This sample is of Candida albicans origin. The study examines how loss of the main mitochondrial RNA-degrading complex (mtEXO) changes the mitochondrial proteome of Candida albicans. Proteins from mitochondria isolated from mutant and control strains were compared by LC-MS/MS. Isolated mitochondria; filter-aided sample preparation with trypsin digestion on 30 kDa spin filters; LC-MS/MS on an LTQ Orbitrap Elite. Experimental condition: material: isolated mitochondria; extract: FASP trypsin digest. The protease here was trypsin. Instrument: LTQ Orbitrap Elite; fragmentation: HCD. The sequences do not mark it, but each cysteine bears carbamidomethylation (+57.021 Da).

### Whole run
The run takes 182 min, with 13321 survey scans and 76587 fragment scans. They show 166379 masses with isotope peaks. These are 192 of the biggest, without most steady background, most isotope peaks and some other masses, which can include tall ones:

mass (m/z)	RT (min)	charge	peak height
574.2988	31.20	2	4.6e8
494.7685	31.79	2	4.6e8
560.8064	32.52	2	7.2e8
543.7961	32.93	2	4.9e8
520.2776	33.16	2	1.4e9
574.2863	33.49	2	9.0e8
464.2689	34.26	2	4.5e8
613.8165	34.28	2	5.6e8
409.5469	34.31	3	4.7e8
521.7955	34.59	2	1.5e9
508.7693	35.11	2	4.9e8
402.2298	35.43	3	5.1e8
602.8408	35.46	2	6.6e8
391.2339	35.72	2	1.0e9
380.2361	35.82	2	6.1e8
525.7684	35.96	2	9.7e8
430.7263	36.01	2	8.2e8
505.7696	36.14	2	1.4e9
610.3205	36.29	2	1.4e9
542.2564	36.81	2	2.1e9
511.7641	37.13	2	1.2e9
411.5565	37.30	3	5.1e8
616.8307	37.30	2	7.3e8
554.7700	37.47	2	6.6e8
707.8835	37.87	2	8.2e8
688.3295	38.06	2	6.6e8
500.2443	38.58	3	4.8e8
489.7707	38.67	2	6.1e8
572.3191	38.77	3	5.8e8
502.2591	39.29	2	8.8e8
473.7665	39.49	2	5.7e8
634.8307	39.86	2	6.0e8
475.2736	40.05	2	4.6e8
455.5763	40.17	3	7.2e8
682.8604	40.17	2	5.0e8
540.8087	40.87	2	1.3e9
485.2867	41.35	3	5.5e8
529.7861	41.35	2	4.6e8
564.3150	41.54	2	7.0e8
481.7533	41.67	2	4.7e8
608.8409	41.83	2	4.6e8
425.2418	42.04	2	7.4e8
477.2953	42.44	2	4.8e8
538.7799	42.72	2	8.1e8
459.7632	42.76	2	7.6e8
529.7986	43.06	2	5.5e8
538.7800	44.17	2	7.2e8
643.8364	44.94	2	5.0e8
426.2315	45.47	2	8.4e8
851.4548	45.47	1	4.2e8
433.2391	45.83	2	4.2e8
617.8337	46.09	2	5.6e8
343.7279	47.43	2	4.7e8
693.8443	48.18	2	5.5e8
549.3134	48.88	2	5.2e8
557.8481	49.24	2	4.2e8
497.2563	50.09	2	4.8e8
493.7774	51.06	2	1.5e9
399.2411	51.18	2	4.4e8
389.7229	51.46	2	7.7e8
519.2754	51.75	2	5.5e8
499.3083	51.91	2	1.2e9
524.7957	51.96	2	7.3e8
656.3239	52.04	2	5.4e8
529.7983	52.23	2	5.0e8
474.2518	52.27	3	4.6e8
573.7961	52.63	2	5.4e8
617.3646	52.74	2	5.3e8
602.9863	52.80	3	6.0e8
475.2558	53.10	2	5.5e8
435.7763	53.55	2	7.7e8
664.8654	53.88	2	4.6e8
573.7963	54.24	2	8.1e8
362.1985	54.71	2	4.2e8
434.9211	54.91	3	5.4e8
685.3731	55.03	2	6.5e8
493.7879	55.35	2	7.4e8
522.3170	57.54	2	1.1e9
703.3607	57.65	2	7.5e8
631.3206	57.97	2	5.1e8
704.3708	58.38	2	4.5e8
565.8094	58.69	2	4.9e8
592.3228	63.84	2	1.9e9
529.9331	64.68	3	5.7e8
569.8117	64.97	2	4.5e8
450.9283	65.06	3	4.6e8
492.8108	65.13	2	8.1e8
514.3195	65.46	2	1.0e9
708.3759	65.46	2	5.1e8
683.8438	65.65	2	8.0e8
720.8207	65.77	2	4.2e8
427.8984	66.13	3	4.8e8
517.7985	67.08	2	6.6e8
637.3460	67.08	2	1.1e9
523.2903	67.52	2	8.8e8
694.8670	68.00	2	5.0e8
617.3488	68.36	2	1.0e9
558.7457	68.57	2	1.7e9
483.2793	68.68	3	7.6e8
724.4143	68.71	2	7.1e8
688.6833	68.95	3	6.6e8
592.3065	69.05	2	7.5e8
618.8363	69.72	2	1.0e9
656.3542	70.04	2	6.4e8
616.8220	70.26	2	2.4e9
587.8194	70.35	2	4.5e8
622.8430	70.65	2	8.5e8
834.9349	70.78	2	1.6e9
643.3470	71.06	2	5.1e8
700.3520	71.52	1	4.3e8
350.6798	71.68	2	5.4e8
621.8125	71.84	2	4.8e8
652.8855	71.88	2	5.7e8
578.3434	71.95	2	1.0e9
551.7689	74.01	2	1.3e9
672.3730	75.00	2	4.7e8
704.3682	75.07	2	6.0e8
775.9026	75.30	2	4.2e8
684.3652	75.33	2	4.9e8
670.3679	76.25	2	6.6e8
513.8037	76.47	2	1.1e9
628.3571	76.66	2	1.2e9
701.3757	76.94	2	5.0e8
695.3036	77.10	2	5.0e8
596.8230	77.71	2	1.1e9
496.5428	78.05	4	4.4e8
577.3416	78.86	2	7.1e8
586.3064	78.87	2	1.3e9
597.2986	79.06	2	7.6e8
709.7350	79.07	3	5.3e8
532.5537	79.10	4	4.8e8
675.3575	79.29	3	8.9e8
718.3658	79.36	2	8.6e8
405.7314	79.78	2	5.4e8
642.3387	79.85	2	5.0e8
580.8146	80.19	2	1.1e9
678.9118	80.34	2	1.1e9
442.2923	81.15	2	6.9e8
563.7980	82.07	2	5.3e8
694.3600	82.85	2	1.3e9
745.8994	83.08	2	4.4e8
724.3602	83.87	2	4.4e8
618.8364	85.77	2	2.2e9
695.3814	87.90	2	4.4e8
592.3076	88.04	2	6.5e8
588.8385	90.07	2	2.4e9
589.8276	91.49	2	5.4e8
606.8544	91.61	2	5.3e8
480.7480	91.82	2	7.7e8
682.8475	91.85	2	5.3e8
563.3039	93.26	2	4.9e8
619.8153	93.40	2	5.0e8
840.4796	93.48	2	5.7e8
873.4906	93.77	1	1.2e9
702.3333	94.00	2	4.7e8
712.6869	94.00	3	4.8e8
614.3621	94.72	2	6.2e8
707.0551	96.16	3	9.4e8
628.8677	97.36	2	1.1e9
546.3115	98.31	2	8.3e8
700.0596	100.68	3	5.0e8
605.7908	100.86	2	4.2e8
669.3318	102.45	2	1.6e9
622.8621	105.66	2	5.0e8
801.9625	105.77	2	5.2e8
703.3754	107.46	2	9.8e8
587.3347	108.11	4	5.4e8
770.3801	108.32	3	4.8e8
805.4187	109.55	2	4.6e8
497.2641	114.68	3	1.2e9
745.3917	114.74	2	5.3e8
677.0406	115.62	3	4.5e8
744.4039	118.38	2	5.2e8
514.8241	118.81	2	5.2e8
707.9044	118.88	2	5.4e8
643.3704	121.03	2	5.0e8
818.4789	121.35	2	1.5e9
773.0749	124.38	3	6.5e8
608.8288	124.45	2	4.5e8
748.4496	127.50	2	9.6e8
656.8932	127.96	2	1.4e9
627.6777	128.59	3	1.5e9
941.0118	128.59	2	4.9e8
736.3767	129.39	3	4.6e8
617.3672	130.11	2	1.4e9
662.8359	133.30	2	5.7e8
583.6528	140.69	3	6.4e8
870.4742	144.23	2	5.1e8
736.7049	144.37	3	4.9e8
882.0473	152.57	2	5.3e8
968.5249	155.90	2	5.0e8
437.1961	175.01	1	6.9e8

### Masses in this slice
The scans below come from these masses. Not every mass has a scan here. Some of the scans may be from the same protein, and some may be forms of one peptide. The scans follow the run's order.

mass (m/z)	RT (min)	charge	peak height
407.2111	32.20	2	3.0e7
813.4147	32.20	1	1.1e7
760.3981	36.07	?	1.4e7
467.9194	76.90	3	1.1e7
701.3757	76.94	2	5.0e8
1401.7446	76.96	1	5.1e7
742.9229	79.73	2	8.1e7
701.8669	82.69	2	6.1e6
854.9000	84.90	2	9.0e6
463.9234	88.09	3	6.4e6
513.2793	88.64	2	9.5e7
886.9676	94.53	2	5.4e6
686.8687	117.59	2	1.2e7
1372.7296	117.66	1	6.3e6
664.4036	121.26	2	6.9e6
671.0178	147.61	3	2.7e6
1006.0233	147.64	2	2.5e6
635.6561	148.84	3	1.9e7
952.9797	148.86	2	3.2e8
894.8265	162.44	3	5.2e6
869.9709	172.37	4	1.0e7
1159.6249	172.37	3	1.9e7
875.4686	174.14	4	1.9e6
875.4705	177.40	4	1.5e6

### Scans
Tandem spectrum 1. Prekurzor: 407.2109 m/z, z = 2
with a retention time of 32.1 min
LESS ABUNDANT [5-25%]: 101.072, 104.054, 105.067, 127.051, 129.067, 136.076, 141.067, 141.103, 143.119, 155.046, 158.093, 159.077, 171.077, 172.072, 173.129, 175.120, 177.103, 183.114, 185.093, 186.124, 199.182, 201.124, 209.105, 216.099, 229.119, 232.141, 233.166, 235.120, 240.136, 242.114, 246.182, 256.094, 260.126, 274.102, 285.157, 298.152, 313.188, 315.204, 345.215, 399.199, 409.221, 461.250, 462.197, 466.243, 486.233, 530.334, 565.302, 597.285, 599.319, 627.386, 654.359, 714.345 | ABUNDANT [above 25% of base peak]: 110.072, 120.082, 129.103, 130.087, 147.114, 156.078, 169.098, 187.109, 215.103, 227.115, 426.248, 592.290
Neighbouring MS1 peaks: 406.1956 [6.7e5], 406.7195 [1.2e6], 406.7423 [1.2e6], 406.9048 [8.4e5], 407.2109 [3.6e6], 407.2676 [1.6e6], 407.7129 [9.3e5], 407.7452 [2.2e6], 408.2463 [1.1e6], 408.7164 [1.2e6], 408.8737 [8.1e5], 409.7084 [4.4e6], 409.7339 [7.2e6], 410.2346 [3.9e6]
Leading candidate: VDLSTAAH
Match probability: 0.99
Matched peaks: 156.08: y1, 110.07: imm H, 187.11: a2, 227.12: y2, 215.10: b2, 486.23: y5, 599.32: y6, 399.20: y4, 714.35: y7, 298.15: y3, 242.11: internal STA-H2O, 209.11: y2-H2O, 260.13: internal STA

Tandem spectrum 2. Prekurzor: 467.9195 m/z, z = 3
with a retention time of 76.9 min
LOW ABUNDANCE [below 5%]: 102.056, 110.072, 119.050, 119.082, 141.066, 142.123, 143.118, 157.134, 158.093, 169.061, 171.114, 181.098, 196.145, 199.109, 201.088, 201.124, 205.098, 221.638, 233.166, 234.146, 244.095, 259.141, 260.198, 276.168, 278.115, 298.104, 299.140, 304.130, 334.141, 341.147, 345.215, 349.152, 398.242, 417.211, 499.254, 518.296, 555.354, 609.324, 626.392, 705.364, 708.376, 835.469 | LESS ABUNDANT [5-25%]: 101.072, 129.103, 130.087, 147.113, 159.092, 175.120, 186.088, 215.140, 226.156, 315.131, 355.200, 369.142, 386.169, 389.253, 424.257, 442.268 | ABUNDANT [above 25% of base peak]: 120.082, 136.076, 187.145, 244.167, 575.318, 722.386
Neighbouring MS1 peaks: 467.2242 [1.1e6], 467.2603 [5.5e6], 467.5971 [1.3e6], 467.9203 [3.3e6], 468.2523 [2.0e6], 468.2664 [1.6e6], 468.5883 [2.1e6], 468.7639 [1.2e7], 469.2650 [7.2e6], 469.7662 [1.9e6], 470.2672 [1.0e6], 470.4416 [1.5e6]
Leading candidate: ANEAIYNAIPTPK
Match probability: 0.99
Matched peaks: 136.08: imm Y, 244.17: y2, 129.10: y1-H2O, 442.27: y4, 424.26: y4-H2O, 147.11: y1, 186.09: b2, 315.13: b3, 386.17: b4, 369.14: b4-NH3, 130.09: y1-NH3, 226.16: y2-H2O, 169.06: b2-NH3, 158.09: a2, 499.25: b5, 345.22: y3, 349.15: internal YNA, 555.35: y5, 298.10: b3-NH3, 102.06: imm E, 626.39: y6, 221.64: y4++
Apparently also in the isolation window: TLFGEITR, charge 2, m/z 468.76; its peaks: 175.12: y1, 215.14: b2, 276.17: y2, 389.25: y3, 518.30: y4, 575.32: y5, 722.39: y6, 835.47: y7

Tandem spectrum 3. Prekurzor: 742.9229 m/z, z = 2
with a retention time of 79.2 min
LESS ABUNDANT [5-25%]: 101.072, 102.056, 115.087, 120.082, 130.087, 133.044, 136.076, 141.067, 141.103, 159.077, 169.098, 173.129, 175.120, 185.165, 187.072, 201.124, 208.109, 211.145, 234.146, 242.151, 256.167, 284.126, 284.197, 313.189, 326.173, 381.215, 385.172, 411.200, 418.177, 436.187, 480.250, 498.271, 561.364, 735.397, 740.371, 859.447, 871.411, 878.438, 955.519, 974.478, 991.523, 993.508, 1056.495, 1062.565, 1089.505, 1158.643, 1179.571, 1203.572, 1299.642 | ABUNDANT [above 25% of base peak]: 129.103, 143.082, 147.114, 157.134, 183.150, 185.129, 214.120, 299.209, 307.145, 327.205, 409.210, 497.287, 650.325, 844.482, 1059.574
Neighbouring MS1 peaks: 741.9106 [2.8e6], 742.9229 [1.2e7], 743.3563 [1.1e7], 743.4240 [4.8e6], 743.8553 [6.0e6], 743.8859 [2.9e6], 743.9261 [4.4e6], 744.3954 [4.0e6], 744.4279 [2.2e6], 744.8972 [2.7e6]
Leading candidate: AAAIVSQPADTLLSK
Match probability: 0.99
Matched peaks: 214.12: b3, 844.48: y8, 327.21: b4, 143.08: b2, 1059.57: y10, 299.21: a4, 147.11: y1, 129.10: y1-H2O, 1158.64: y11, 284.13: internal PAD, 130.09: y1-NH3, 284.20: internal AIV, 101.07: imm Q, 115.09: a2, 561.36: y5, 256.17: internal AAI, 234.15: y2, 385.17: internal PADT, 955.52: y9-NH3

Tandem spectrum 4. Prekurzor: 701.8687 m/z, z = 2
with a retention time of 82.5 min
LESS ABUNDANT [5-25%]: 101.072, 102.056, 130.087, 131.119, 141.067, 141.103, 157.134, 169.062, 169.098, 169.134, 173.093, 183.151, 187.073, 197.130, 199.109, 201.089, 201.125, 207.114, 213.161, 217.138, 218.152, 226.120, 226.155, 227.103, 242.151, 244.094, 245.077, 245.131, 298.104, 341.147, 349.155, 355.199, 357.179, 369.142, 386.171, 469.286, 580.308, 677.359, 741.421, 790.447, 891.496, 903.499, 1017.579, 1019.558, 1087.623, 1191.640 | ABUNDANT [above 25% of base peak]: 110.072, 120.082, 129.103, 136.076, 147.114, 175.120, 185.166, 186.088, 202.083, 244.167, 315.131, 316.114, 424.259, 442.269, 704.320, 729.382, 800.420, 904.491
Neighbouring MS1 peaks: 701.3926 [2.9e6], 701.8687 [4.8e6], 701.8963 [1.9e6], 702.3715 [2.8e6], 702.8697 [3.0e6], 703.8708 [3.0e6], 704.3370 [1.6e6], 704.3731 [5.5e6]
Against scan 2, the neutral mass is about 0.99 Da heavier. Recurring here: that scan's b2, b3, b4, y1, y2 and y4.
Leading candidate: ANEAIYN[Deamidated]AIPTPK
Match probability: 0.95
Matched peaks: 244.17: y2, 129.10: y1-H2O, 442.27: y4, 136.08: imm Y, 186.09: b2, 424.26: y4-H2O, 147.11: y1, 315.13: b3, 904.49: y8, 369.14: b4-NH3, 130.09: y1-NH3, 102.06: imm E, 298.10: b3-NH3, 169.06: b2-NH3, 226.16: y2-H2O, 386.17: b4, 1017.58: y9, 741.42: y7

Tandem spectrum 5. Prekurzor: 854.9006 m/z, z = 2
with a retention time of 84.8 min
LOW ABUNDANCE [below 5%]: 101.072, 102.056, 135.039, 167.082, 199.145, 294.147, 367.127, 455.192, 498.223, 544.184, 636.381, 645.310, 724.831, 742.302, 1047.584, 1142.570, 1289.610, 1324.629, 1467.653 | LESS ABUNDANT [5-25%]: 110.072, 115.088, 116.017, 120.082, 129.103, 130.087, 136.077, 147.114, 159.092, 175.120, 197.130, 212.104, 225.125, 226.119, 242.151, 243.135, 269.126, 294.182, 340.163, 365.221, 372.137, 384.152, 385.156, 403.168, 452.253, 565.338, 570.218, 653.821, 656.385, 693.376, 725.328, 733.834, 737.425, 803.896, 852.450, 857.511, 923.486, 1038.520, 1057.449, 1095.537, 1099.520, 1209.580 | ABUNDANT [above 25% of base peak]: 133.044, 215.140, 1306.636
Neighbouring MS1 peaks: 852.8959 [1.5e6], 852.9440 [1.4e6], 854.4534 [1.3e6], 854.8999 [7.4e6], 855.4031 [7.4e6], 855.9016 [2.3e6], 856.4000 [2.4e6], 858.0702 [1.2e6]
Leading candidate: EICPNGDADTAISAFK
Match probability: 0.99
Matched peaks: 133.04: imm C(cam), 1306.64: y13, 215.14: a2, 452.25: y4, 385.16: b3-H2O, 1095.54: y11, 129.10: y1-H2O, 120.08: imm F, 294.18: y2, 653.82: y13++, 147.11: y1, 243.14: b2, 923.49: y9, 733.83: y14++, 725.33: y14-NH3++, 225.13: b2-H2O, 212.10: internal PN, 1209.58: y12, 565.34: y5, 737.43: y7, 403.17: b3, 384.15: internal PNGD, 852.45: y8, 130.09: y1-NH3, 365.22: y3, 269.13: internal PNG, 570.22: internal PNGDAD, 1038.52: y10, 372.14: internal CPN, 102.06: a1, 1289.61: y13-NH3, 636.38: y6, 645.31: y13-NH3++, 724.83: y14-H2O++, 455.19: internal PNGDA

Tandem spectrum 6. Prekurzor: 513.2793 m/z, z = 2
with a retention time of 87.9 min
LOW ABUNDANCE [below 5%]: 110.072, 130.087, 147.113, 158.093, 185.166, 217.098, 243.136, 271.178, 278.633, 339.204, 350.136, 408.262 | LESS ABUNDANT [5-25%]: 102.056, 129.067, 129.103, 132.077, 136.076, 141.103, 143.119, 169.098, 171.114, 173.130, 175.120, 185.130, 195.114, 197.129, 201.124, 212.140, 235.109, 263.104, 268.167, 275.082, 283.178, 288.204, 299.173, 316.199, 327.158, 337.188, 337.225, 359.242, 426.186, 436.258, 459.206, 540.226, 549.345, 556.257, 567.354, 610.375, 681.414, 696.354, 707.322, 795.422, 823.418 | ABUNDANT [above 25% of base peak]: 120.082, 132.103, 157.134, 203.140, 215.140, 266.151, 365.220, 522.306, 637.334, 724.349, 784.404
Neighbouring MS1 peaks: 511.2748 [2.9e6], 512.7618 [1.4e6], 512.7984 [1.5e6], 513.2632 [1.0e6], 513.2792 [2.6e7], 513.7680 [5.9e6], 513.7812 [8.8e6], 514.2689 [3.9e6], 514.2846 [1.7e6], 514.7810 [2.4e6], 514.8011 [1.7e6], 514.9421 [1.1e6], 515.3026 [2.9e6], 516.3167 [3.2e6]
Leading candidate: ALNCPPAVAL
Match probability: 0.99
Matched peaks: 132.10: y1, 203.14: y2, 157.13: a2, 724.35: b7, 365.22: internal PPAV, 266.15: internal PPA, 436.26: internal PPAVA, 185.13: b2, 567.35: y6, 299.17: b3, 556.26: b5, 459.21: b4, 823.42: b8, 268.17: internal PAV, 426.19: internal CPPA, 707.32: b7-NH3, 795.42: a8, 696.35: a7, 339.20: internal PAVA, 271.18: a3
Apparently also in the isolation window: EIFDYAIR, charge 2, m/z 513.77; its peaks: 175.12: y1, 243.14: b2, 288.20: y2, 359.24: y3, 522.31: y4, 637.33: y5, 784.40: y6

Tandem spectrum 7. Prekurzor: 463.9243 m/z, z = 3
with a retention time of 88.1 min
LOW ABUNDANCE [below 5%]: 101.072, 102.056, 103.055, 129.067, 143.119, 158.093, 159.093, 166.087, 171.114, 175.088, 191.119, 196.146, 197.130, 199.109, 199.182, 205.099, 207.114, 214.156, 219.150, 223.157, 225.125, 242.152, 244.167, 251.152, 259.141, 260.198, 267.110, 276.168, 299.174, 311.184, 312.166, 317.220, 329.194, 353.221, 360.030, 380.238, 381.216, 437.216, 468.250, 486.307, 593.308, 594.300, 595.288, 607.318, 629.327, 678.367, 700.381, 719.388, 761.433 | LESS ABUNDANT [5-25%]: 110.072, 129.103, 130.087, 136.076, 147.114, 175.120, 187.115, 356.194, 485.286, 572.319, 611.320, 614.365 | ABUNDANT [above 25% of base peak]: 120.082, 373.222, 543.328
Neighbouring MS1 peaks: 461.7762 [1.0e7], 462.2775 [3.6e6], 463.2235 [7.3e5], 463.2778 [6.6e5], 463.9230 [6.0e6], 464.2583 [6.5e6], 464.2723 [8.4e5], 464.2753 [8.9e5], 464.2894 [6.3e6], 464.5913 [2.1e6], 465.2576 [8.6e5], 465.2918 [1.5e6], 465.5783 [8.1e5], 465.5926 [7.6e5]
Leading candidate: QLGVSGSFAGLPTR
Match probability: 0.99
Matched peaks: 120.08: imm F, 543.33: y5, 373.22: y3, 175.12: y1, 614.37: y6, 356.19: y3-NH3, 187.12: y3++, 611.32: b7-H2O, 214.16: a2, 242.15: b2, 486.31: y4, 129.07: internal AG, 143.12: internal LG-CO, 199.11: internal PT, 276.17: y2, 171.11: internal LG, 299.17: b3, 259.14: y2-NH3, 468.25: b5-NH3, 158.09: y1-NH3, 629.33: b7, 761.43: y7, 225.13: b2-NH3, 101.07: a1

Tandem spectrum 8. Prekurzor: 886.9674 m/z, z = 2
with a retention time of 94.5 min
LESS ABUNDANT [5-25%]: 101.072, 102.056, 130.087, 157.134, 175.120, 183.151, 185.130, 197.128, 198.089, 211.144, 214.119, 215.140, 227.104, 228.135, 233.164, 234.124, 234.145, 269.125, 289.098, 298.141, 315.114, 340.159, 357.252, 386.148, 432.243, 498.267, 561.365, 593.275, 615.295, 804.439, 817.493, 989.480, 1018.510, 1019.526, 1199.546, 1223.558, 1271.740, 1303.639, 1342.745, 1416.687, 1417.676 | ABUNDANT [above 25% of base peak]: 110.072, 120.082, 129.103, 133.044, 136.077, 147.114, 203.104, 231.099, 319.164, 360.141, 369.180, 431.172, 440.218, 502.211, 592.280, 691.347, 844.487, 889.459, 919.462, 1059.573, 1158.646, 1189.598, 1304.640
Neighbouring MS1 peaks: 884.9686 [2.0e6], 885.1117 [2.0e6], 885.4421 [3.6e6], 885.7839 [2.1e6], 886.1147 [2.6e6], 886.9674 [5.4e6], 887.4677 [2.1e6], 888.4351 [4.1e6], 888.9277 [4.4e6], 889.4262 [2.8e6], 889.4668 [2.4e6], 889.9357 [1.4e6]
Compared with scan 3, the neutral mass is about 288.09 Da heavier. Shared peaks include that scan's y1, y2, y5, y8, y10 and y11. Moved by the same mass: scan 3's b2 to 431.17 (b5 here), b3 to 502.21 (b6 here), b4 to 615.30 (b7 here).
Leading candidate: AGCAAAIVSQPADTLLSK
Match probability: 0.99
Matched peaks: 360.14: b4, 129.10: y1-H2O, 844.49: y8, 502.21: b6, 147.11: y1, 1059.57: y10, 1158.65: y11, 133.04: imm C(cam), 431.17: b5, 289.10: b3, 101.07: a2, 130.09: y1-NH3, 1271.74: y12, 615.30: b7, 561.37: y5, 214.12: internal AAA, 234.15: y2

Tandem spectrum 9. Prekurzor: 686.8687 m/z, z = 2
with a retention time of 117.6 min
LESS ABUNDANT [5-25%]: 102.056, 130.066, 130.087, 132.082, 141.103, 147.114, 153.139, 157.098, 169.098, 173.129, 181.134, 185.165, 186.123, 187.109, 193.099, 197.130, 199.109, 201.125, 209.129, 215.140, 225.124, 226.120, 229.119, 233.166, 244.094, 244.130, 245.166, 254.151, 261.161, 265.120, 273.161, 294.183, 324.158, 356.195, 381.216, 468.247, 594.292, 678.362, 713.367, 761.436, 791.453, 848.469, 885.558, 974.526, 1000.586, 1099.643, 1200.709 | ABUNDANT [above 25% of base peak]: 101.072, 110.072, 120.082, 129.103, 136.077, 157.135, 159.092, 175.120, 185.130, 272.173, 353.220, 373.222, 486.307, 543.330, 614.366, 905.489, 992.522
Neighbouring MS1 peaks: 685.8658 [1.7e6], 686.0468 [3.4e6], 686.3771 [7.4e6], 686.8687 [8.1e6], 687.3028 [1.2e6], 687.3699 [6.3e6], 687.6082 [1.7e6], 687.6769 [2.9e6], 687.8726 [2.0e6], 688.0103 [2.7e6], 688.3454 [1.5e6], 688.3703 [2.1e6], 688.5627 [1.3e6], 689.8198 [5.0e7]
Relative to scan 7, the neutral mass is about 17.03 Da lighter. The peaks in common include that scan's y1, y3, y4, y5, y6 and y7. Moved by the same mass: scan 7's b2 to 225.12.
Leading candidate: [Gln->pyro-Glu]-QLGVSGSFAGLPTR
Match probability: 0.99
Matched peaks: 120.08: imm F, 373.22: y3, 992.52: y10, 353.22: a4, 175.12: y1, 905.49: y9, 543.33: y5, 486.31: y4, 101.07: imm Q, 614.37: y6, 761.44: y7, 381.22: b4, 356.20: y3-NH3, 468.25: b5, 225.12: b2, 848.47: y8, 226.12: internal GVS-H2O, 244.13: internal GVS, 197.13: a2, 678.36: parent-NH3++, 594.29: b7-H2O, 254.15: a3, 265.12: b3-NH3

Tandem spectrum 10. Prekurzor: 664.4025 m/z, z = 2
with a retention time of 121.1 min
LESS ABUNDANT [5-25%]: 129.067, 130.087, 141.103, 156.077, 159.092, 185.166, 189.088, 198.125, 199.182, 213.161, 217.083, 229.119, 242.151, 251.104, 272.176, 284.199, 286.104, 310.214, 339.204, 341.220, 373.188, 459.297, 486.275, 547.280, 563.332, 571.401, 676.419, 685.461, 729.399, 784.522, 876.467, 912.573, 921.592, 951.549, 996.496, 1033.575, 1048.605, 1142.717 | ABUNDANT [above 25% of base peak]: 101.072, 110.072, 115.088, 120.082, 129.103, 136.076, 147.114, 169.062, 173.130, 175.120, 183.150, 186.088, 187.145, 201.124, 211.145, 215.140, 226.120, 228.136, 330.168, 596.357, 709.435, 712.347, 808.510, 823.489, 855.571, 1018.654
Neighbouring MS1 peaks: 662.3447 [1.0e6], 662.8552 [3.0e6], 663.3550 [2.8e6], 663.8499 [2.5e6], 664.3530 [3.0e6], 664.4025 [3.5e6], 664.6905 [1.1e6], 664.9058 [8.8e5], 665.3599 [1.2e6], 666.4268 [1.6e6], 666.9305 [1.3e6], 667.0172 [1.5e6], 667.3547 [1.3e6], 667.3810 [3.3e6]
Leading candidate: GQSTVGLLIQLAK
Match probability: 0.75
Matched peaks: 186.09: b2, 129.10: y1-H2O, 855.57: y8, 169.06: b2-NH3, 101.07: imm Q, 147.11: y1, 201.12: y2-NH3, 130.09: y1-NH3, 685.46: y6, 459.30: y4, 1142.72: y11

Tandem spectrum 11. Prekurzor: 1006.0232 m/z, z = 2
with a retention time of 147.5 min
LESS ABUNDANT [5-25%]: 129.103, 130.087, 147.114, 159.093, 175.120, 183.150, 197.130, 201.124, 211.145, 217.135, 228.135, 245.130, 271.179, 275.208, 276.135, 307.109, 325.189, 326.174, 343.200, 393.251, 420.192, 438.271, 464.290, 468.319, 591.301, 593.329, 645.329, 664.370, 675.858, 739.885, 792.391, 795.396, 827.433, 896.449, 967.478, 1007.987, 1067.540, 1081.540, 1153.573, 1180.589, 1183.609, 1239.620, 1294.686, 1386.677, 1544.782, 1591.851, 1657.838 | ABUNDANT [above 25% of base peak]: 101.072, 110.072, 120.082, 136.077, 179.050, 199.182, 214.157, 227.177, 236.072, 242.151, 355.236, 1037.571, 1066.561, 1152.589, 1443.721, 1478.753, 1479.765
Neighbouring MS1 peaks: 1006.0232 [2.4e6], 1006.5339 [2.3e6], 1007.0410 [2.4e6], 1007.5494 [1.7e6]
Leading candidate: VDLSTAAHTAVNLGAGIIAGC
Match probability: 0.99
Matched peaks: 355.24: internal AGII, 242.15: internal LGA, 179.05: y1, 236.07: y2, 110.07: imm H, 1479.77: b16 isotope, 1478.75: b16, 1066.56: b11, 307.11: y3, 420.19: y4, 1180.59: b12, 896.45: b9, 967.48: b10, 1591.85: b17, 739.89: b16++, 675.86: b14++, 795.40: b8

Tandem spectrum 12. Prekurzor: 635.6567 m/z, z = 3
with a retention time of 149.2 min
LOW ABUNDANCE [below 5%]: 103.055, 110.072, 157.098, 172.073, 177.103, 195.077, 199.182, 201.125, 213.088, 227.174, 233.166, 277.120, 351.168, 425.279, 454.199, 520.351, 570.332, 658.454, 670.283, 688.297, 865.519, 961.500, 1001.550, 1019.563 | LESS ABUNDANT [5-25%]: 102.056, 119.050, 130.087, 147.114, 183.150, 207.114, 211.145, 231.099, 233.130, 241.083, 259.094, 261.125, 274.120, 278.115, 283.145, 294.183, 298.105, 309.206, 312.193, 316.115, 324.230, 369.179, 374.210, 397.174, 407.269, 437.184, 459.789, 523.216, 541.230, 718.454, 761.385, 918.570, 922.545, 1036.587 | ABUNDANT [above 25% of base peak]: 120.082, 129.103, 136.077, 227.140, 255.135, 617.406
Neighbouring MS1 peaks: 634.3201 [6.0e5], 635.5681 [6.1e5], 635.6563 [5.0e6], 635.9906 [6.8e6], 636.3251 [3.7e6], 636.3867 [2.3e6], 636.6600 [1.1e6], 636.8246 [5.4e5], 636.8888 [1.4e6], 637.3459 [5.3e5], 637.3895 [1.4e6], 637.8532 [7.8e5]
Leading candidate: EEGVGSFYNGFTPILFK
Match probability: 0.99
Matched peaks: 120.08: imm F, 136.08: imm Y, 129.10: y1-H2O, 617.41: y5, 294.18: y2, 147.11: y1, 718.45: y6, 211.15: internal PI, 407.27: y3, 183.15: internal PI-CO, 241.08: b2-H2O, 324.23: internal PIL, 922.55: y8, 130.09: y1-NH3, 231.10: a2, 397.17: b4-H2O, 102.06: a1, 309.21: y5++, 298.11: b3-H2O, 278.12: internal YN, 1036.59: y9, 259.09: b2, 316.12: b3, 312.19: internal TPI, 541.23: b6-H2O, 865.52: y7, 454.20: b5-H2O, 425.28: internal TPIL, 157.10: internal GV, 688.30: b7-H2O, 520.35: y4, 1019.56: y9-NH3, 172.07: internal NG

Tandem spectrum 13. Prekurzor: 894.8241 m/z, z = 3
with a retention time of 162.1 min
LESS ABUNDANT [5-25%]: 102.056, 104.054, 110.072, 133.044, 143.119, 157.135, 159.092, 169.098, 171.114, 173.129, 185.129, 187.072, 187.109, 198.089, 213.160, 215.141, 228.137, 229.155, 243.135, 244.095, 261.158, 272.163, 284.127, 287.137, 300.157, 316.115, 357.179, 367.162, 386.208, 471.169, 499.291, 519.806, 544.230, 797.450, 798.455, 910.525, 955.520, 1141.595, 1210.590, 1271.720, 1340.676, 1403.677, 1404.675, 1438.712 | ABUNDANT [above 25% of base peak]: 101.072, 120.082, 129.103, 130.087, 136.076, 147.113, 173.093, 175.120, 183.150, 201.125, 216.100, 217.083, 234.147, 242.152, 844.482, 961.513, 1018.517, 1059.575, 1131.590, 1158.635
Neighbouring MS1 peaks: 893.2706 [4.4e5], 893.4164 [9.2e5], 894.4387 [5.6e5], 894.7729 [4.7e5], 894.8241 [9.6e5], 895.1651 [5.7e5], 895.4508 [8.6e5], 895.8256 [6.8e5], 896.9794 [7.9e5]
Against scan 8, the neutral mass is about 909.53 Da heavier. The peaks in common include that scan's y1, y2, y8, y10, y11 and y12. Moved by the same mass: scan 8's b5 to 1340.68 (b15 here).
Leading candidate: TAVNLGAGIIAGCAAAIVSQPADTLLSK
Match probability: 0.90
Matched peaks: 844.48: y8, 129.10: y1-H2O, 1059.58: y10, 147.11: y1, 242.15: internal LGA, 1158.64: y11, 101.07: imm Q, 130.09: y1-NH3, 173.09: b2, 234.15: y2, 284.13: internal PAD, 910.53: b10, 272.16: b3, 133.04: imm C(cam), 1340.68: b15, 797.45: b9, 1141.60: y11-NH3, 955.52: y9-NH3, 499.29: b5, 1271.72: y12, 386.21: b4

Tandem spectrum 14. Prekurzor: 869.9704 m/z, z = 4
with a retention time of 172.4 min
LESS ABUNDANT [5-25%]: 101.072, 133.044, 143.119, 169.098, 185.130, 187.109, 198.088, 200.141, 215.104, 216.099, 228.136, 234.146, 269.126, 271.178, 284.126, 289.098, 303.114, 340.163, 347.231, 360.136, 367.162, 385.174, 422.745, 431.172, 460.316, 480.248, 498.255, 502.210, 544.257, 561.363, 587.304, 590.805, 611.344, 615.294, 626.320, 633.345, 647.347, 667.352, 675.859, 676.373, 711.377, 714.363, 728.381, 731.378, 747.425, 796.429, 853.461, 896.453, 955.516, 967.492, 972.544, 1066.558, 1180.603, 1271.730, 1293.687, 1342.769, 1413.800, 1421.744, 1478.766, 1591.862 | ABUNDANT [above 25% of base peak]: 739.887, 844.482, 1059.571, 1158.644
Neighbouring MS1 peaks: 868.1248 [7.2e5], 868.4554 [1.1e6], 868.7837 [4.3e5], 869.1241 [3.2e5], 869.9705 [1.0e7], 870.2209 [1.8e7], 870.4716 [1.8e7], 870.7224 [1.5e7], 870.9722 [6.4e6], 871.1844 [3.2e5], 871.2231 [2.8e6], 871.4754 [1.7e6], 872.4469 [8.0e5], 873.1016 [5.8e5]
Compared with scan 13, this peptide measures about 794.40 Da heavier. Shared peaks include that scan's y2, y8, y10, y11 and y12. Shifted by that mass: scan 13's b2 to 967.49 (b10 here), b3 to 1066.56 (b11 here), b4 to 1180.60 (b12 here), b5 to 1293.69 (b13 here), b9 to 1591.86 (b17 here).
Leading candidate: VDLSTAAHTAVNLGAGIIAGCAAAIVSQPADTLLSK
Match probability: 0.99
Matched peaks: 844.48: y8, 1059.57: y10, 1158.64: y11, 739.89: b16++, 1180.60: b12, 1066.56: b11, 1478.77: b16, 284.13: internal PAD, 590.81: b12++, 967.49: b10, 234.15: y2, 422.75: y8++, 1271.73: y12, 955.52: y9-NH3, 498.26: b5-H2O, 1342.77: y13, 675.86: b14++, 289.10: internal AGC, 711.38: b15++, 561.36: y5, 385.17: internal PADT, 796.43: b17++, 611.34: internal PADTLL, 731.38: b16-NH3++, 360.14: internal AGCA, 215.10: b2, 1293.69: b13, 347.23: y3, 198.09: internal SQ-H2O, 228.14: internal NL, 101.07: imm Q, 647.35: b13++, 169.10: internal PA, 216.10: internal SQ, 1591.86: b17, 972.54: y9, 303.11: internal CAA, 896.45: b9, 185.13: internal IA, 133.04: imm C(cam), 460.32: y4, 200.14: internal NL-CO, 667.35: b14-NH3++, 187.11: a2, 587.30: b6, 747.43: y7, 1421.74: b15, 1413.80: y14

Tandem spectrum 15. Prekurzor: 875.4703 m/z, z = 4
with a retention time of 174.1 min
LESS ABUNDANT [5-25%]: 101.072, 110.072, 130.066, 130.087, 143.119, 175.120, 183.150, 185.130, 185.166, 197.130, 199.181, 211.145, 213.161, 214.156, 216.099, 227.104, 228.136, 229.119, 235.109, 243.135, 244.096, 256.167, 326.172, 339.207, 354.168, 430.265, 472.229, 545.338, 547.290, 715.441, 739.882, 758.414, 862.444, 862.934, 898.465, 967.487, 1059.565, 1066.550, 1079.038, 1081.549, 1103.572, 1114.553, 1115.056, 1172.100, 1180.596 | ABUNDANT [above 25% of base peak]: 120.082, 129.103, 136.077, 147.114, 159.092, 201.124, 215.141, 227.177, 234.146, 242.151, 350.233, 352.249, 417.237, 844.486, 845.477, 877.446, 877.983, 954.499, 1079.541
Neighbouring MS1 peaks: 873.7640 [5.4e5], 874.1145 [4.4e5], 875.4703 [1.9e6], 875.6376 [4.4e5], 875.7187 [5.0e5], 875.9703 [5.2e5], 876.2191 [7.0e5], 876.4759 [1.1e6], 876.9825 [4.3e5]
Leading candidate: no confident match

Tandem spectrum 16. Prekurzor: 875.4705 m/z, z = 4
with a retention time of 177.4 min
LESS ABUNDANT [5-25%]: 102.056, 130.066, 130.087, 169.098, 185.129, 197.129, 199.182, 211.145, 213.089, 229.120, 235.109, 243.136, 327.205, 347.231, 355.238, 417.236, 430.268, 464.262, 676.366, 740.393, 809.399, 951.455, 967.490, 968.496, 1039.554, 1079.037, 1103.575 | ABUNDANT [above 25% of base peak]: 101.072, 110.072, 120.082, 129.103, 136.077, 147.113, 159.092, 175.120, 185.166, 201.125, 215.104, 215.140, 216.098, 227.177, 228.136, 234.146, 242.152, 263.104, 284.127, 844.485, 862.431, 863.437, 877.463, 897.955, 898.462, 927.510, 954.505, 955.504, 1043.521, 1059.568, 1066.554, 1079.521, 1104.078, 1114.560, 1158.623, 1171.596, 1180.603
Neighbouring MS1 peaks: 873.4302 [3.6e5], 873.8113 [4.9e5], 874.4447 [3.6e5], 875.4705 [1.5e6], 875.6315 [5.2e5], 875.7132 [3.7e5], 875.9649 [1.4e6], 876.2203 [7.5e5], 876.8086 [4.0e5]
Leading candidate: no peptide assigned

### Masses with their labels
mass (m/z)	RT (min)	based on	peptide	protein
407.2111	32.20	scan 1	VDLSTAAH	MIR1
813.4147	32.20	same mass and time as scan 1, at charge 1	VDLSTAAH	MIR1
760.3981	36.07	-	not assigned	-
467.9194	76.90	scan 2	ANEAIYNAIPTPK	MIR1
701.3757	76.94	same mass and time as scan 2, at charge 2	ANEAIYNAIPTPK	MIR1
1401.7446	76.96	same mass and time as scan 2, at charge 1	ANEAIYNAIPTPK	MIR1
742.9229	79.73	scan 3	AAAIVSQPADTLLSK	MIR1
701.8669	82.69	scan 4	ANEAIYN[Deamidated]AIPTPK	MIR1
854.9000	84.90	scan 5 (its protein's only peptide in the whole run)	EICPNGDADTAISAFK	SSR1 (rests on one peptide)
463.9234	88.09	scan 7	QLGVSGSFAGLPTR	MIR1
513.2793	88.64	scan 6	ALNCPPAVAL	MIR1
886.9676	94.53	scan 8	AGCAAAIVSQPADTLLSK	MIR1
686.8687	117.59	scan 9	[Gln->pyro-Glu]-QLGVSGSFAGLPTR	MIR1
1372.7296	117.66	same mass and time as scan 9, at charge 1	[Gln->pyro-Glu]-QLGVSGSFAGLPTR	MIR1
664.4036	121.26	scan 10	GQSTVGLLIQLAK (uncertain)	MIR1, if the peptide is right
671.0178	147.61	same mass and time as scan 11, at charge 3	VDLSTAAHTAVNLGAGIIAGC	MIR1
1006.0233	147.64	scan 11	VDLSTAAHTAVNLGAGIIAGC	MIR1
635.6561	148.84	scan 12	EEGVGSFYNGFTPILFK	MIR1
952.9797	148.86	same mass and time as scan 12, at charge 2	EEGVGSFYNGFTPILFK	MIR1
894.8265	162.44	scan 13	TAVNLGAGIIAGCAAAIVSQPADTLLSK	MIR1
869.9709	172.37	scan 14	VDLSTAAHTAVNLGAGIIAGCAAAIVSQPADTLLSK	MIR1
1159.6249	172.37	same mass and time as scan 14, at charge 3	VDLSTAAHTAVNLGAGIIAGCAAAIVSQPADTLLSK	MIR1
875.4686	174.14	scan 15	not assigned	-
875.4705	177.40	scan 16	not assigned	-

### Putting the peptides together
- Scans 1, 2, 3, 4, 6, 7, 8, 9, 11, 12, 13 and 14: 10 peptides of Mitochondrial thiamine pyrophosphate carrier 1 (MIR1, Q5AP79). These scans cover residues 163-179, 194-242, 264-277 and 298-307 of its 307 residues. Scan 10 may belong here too.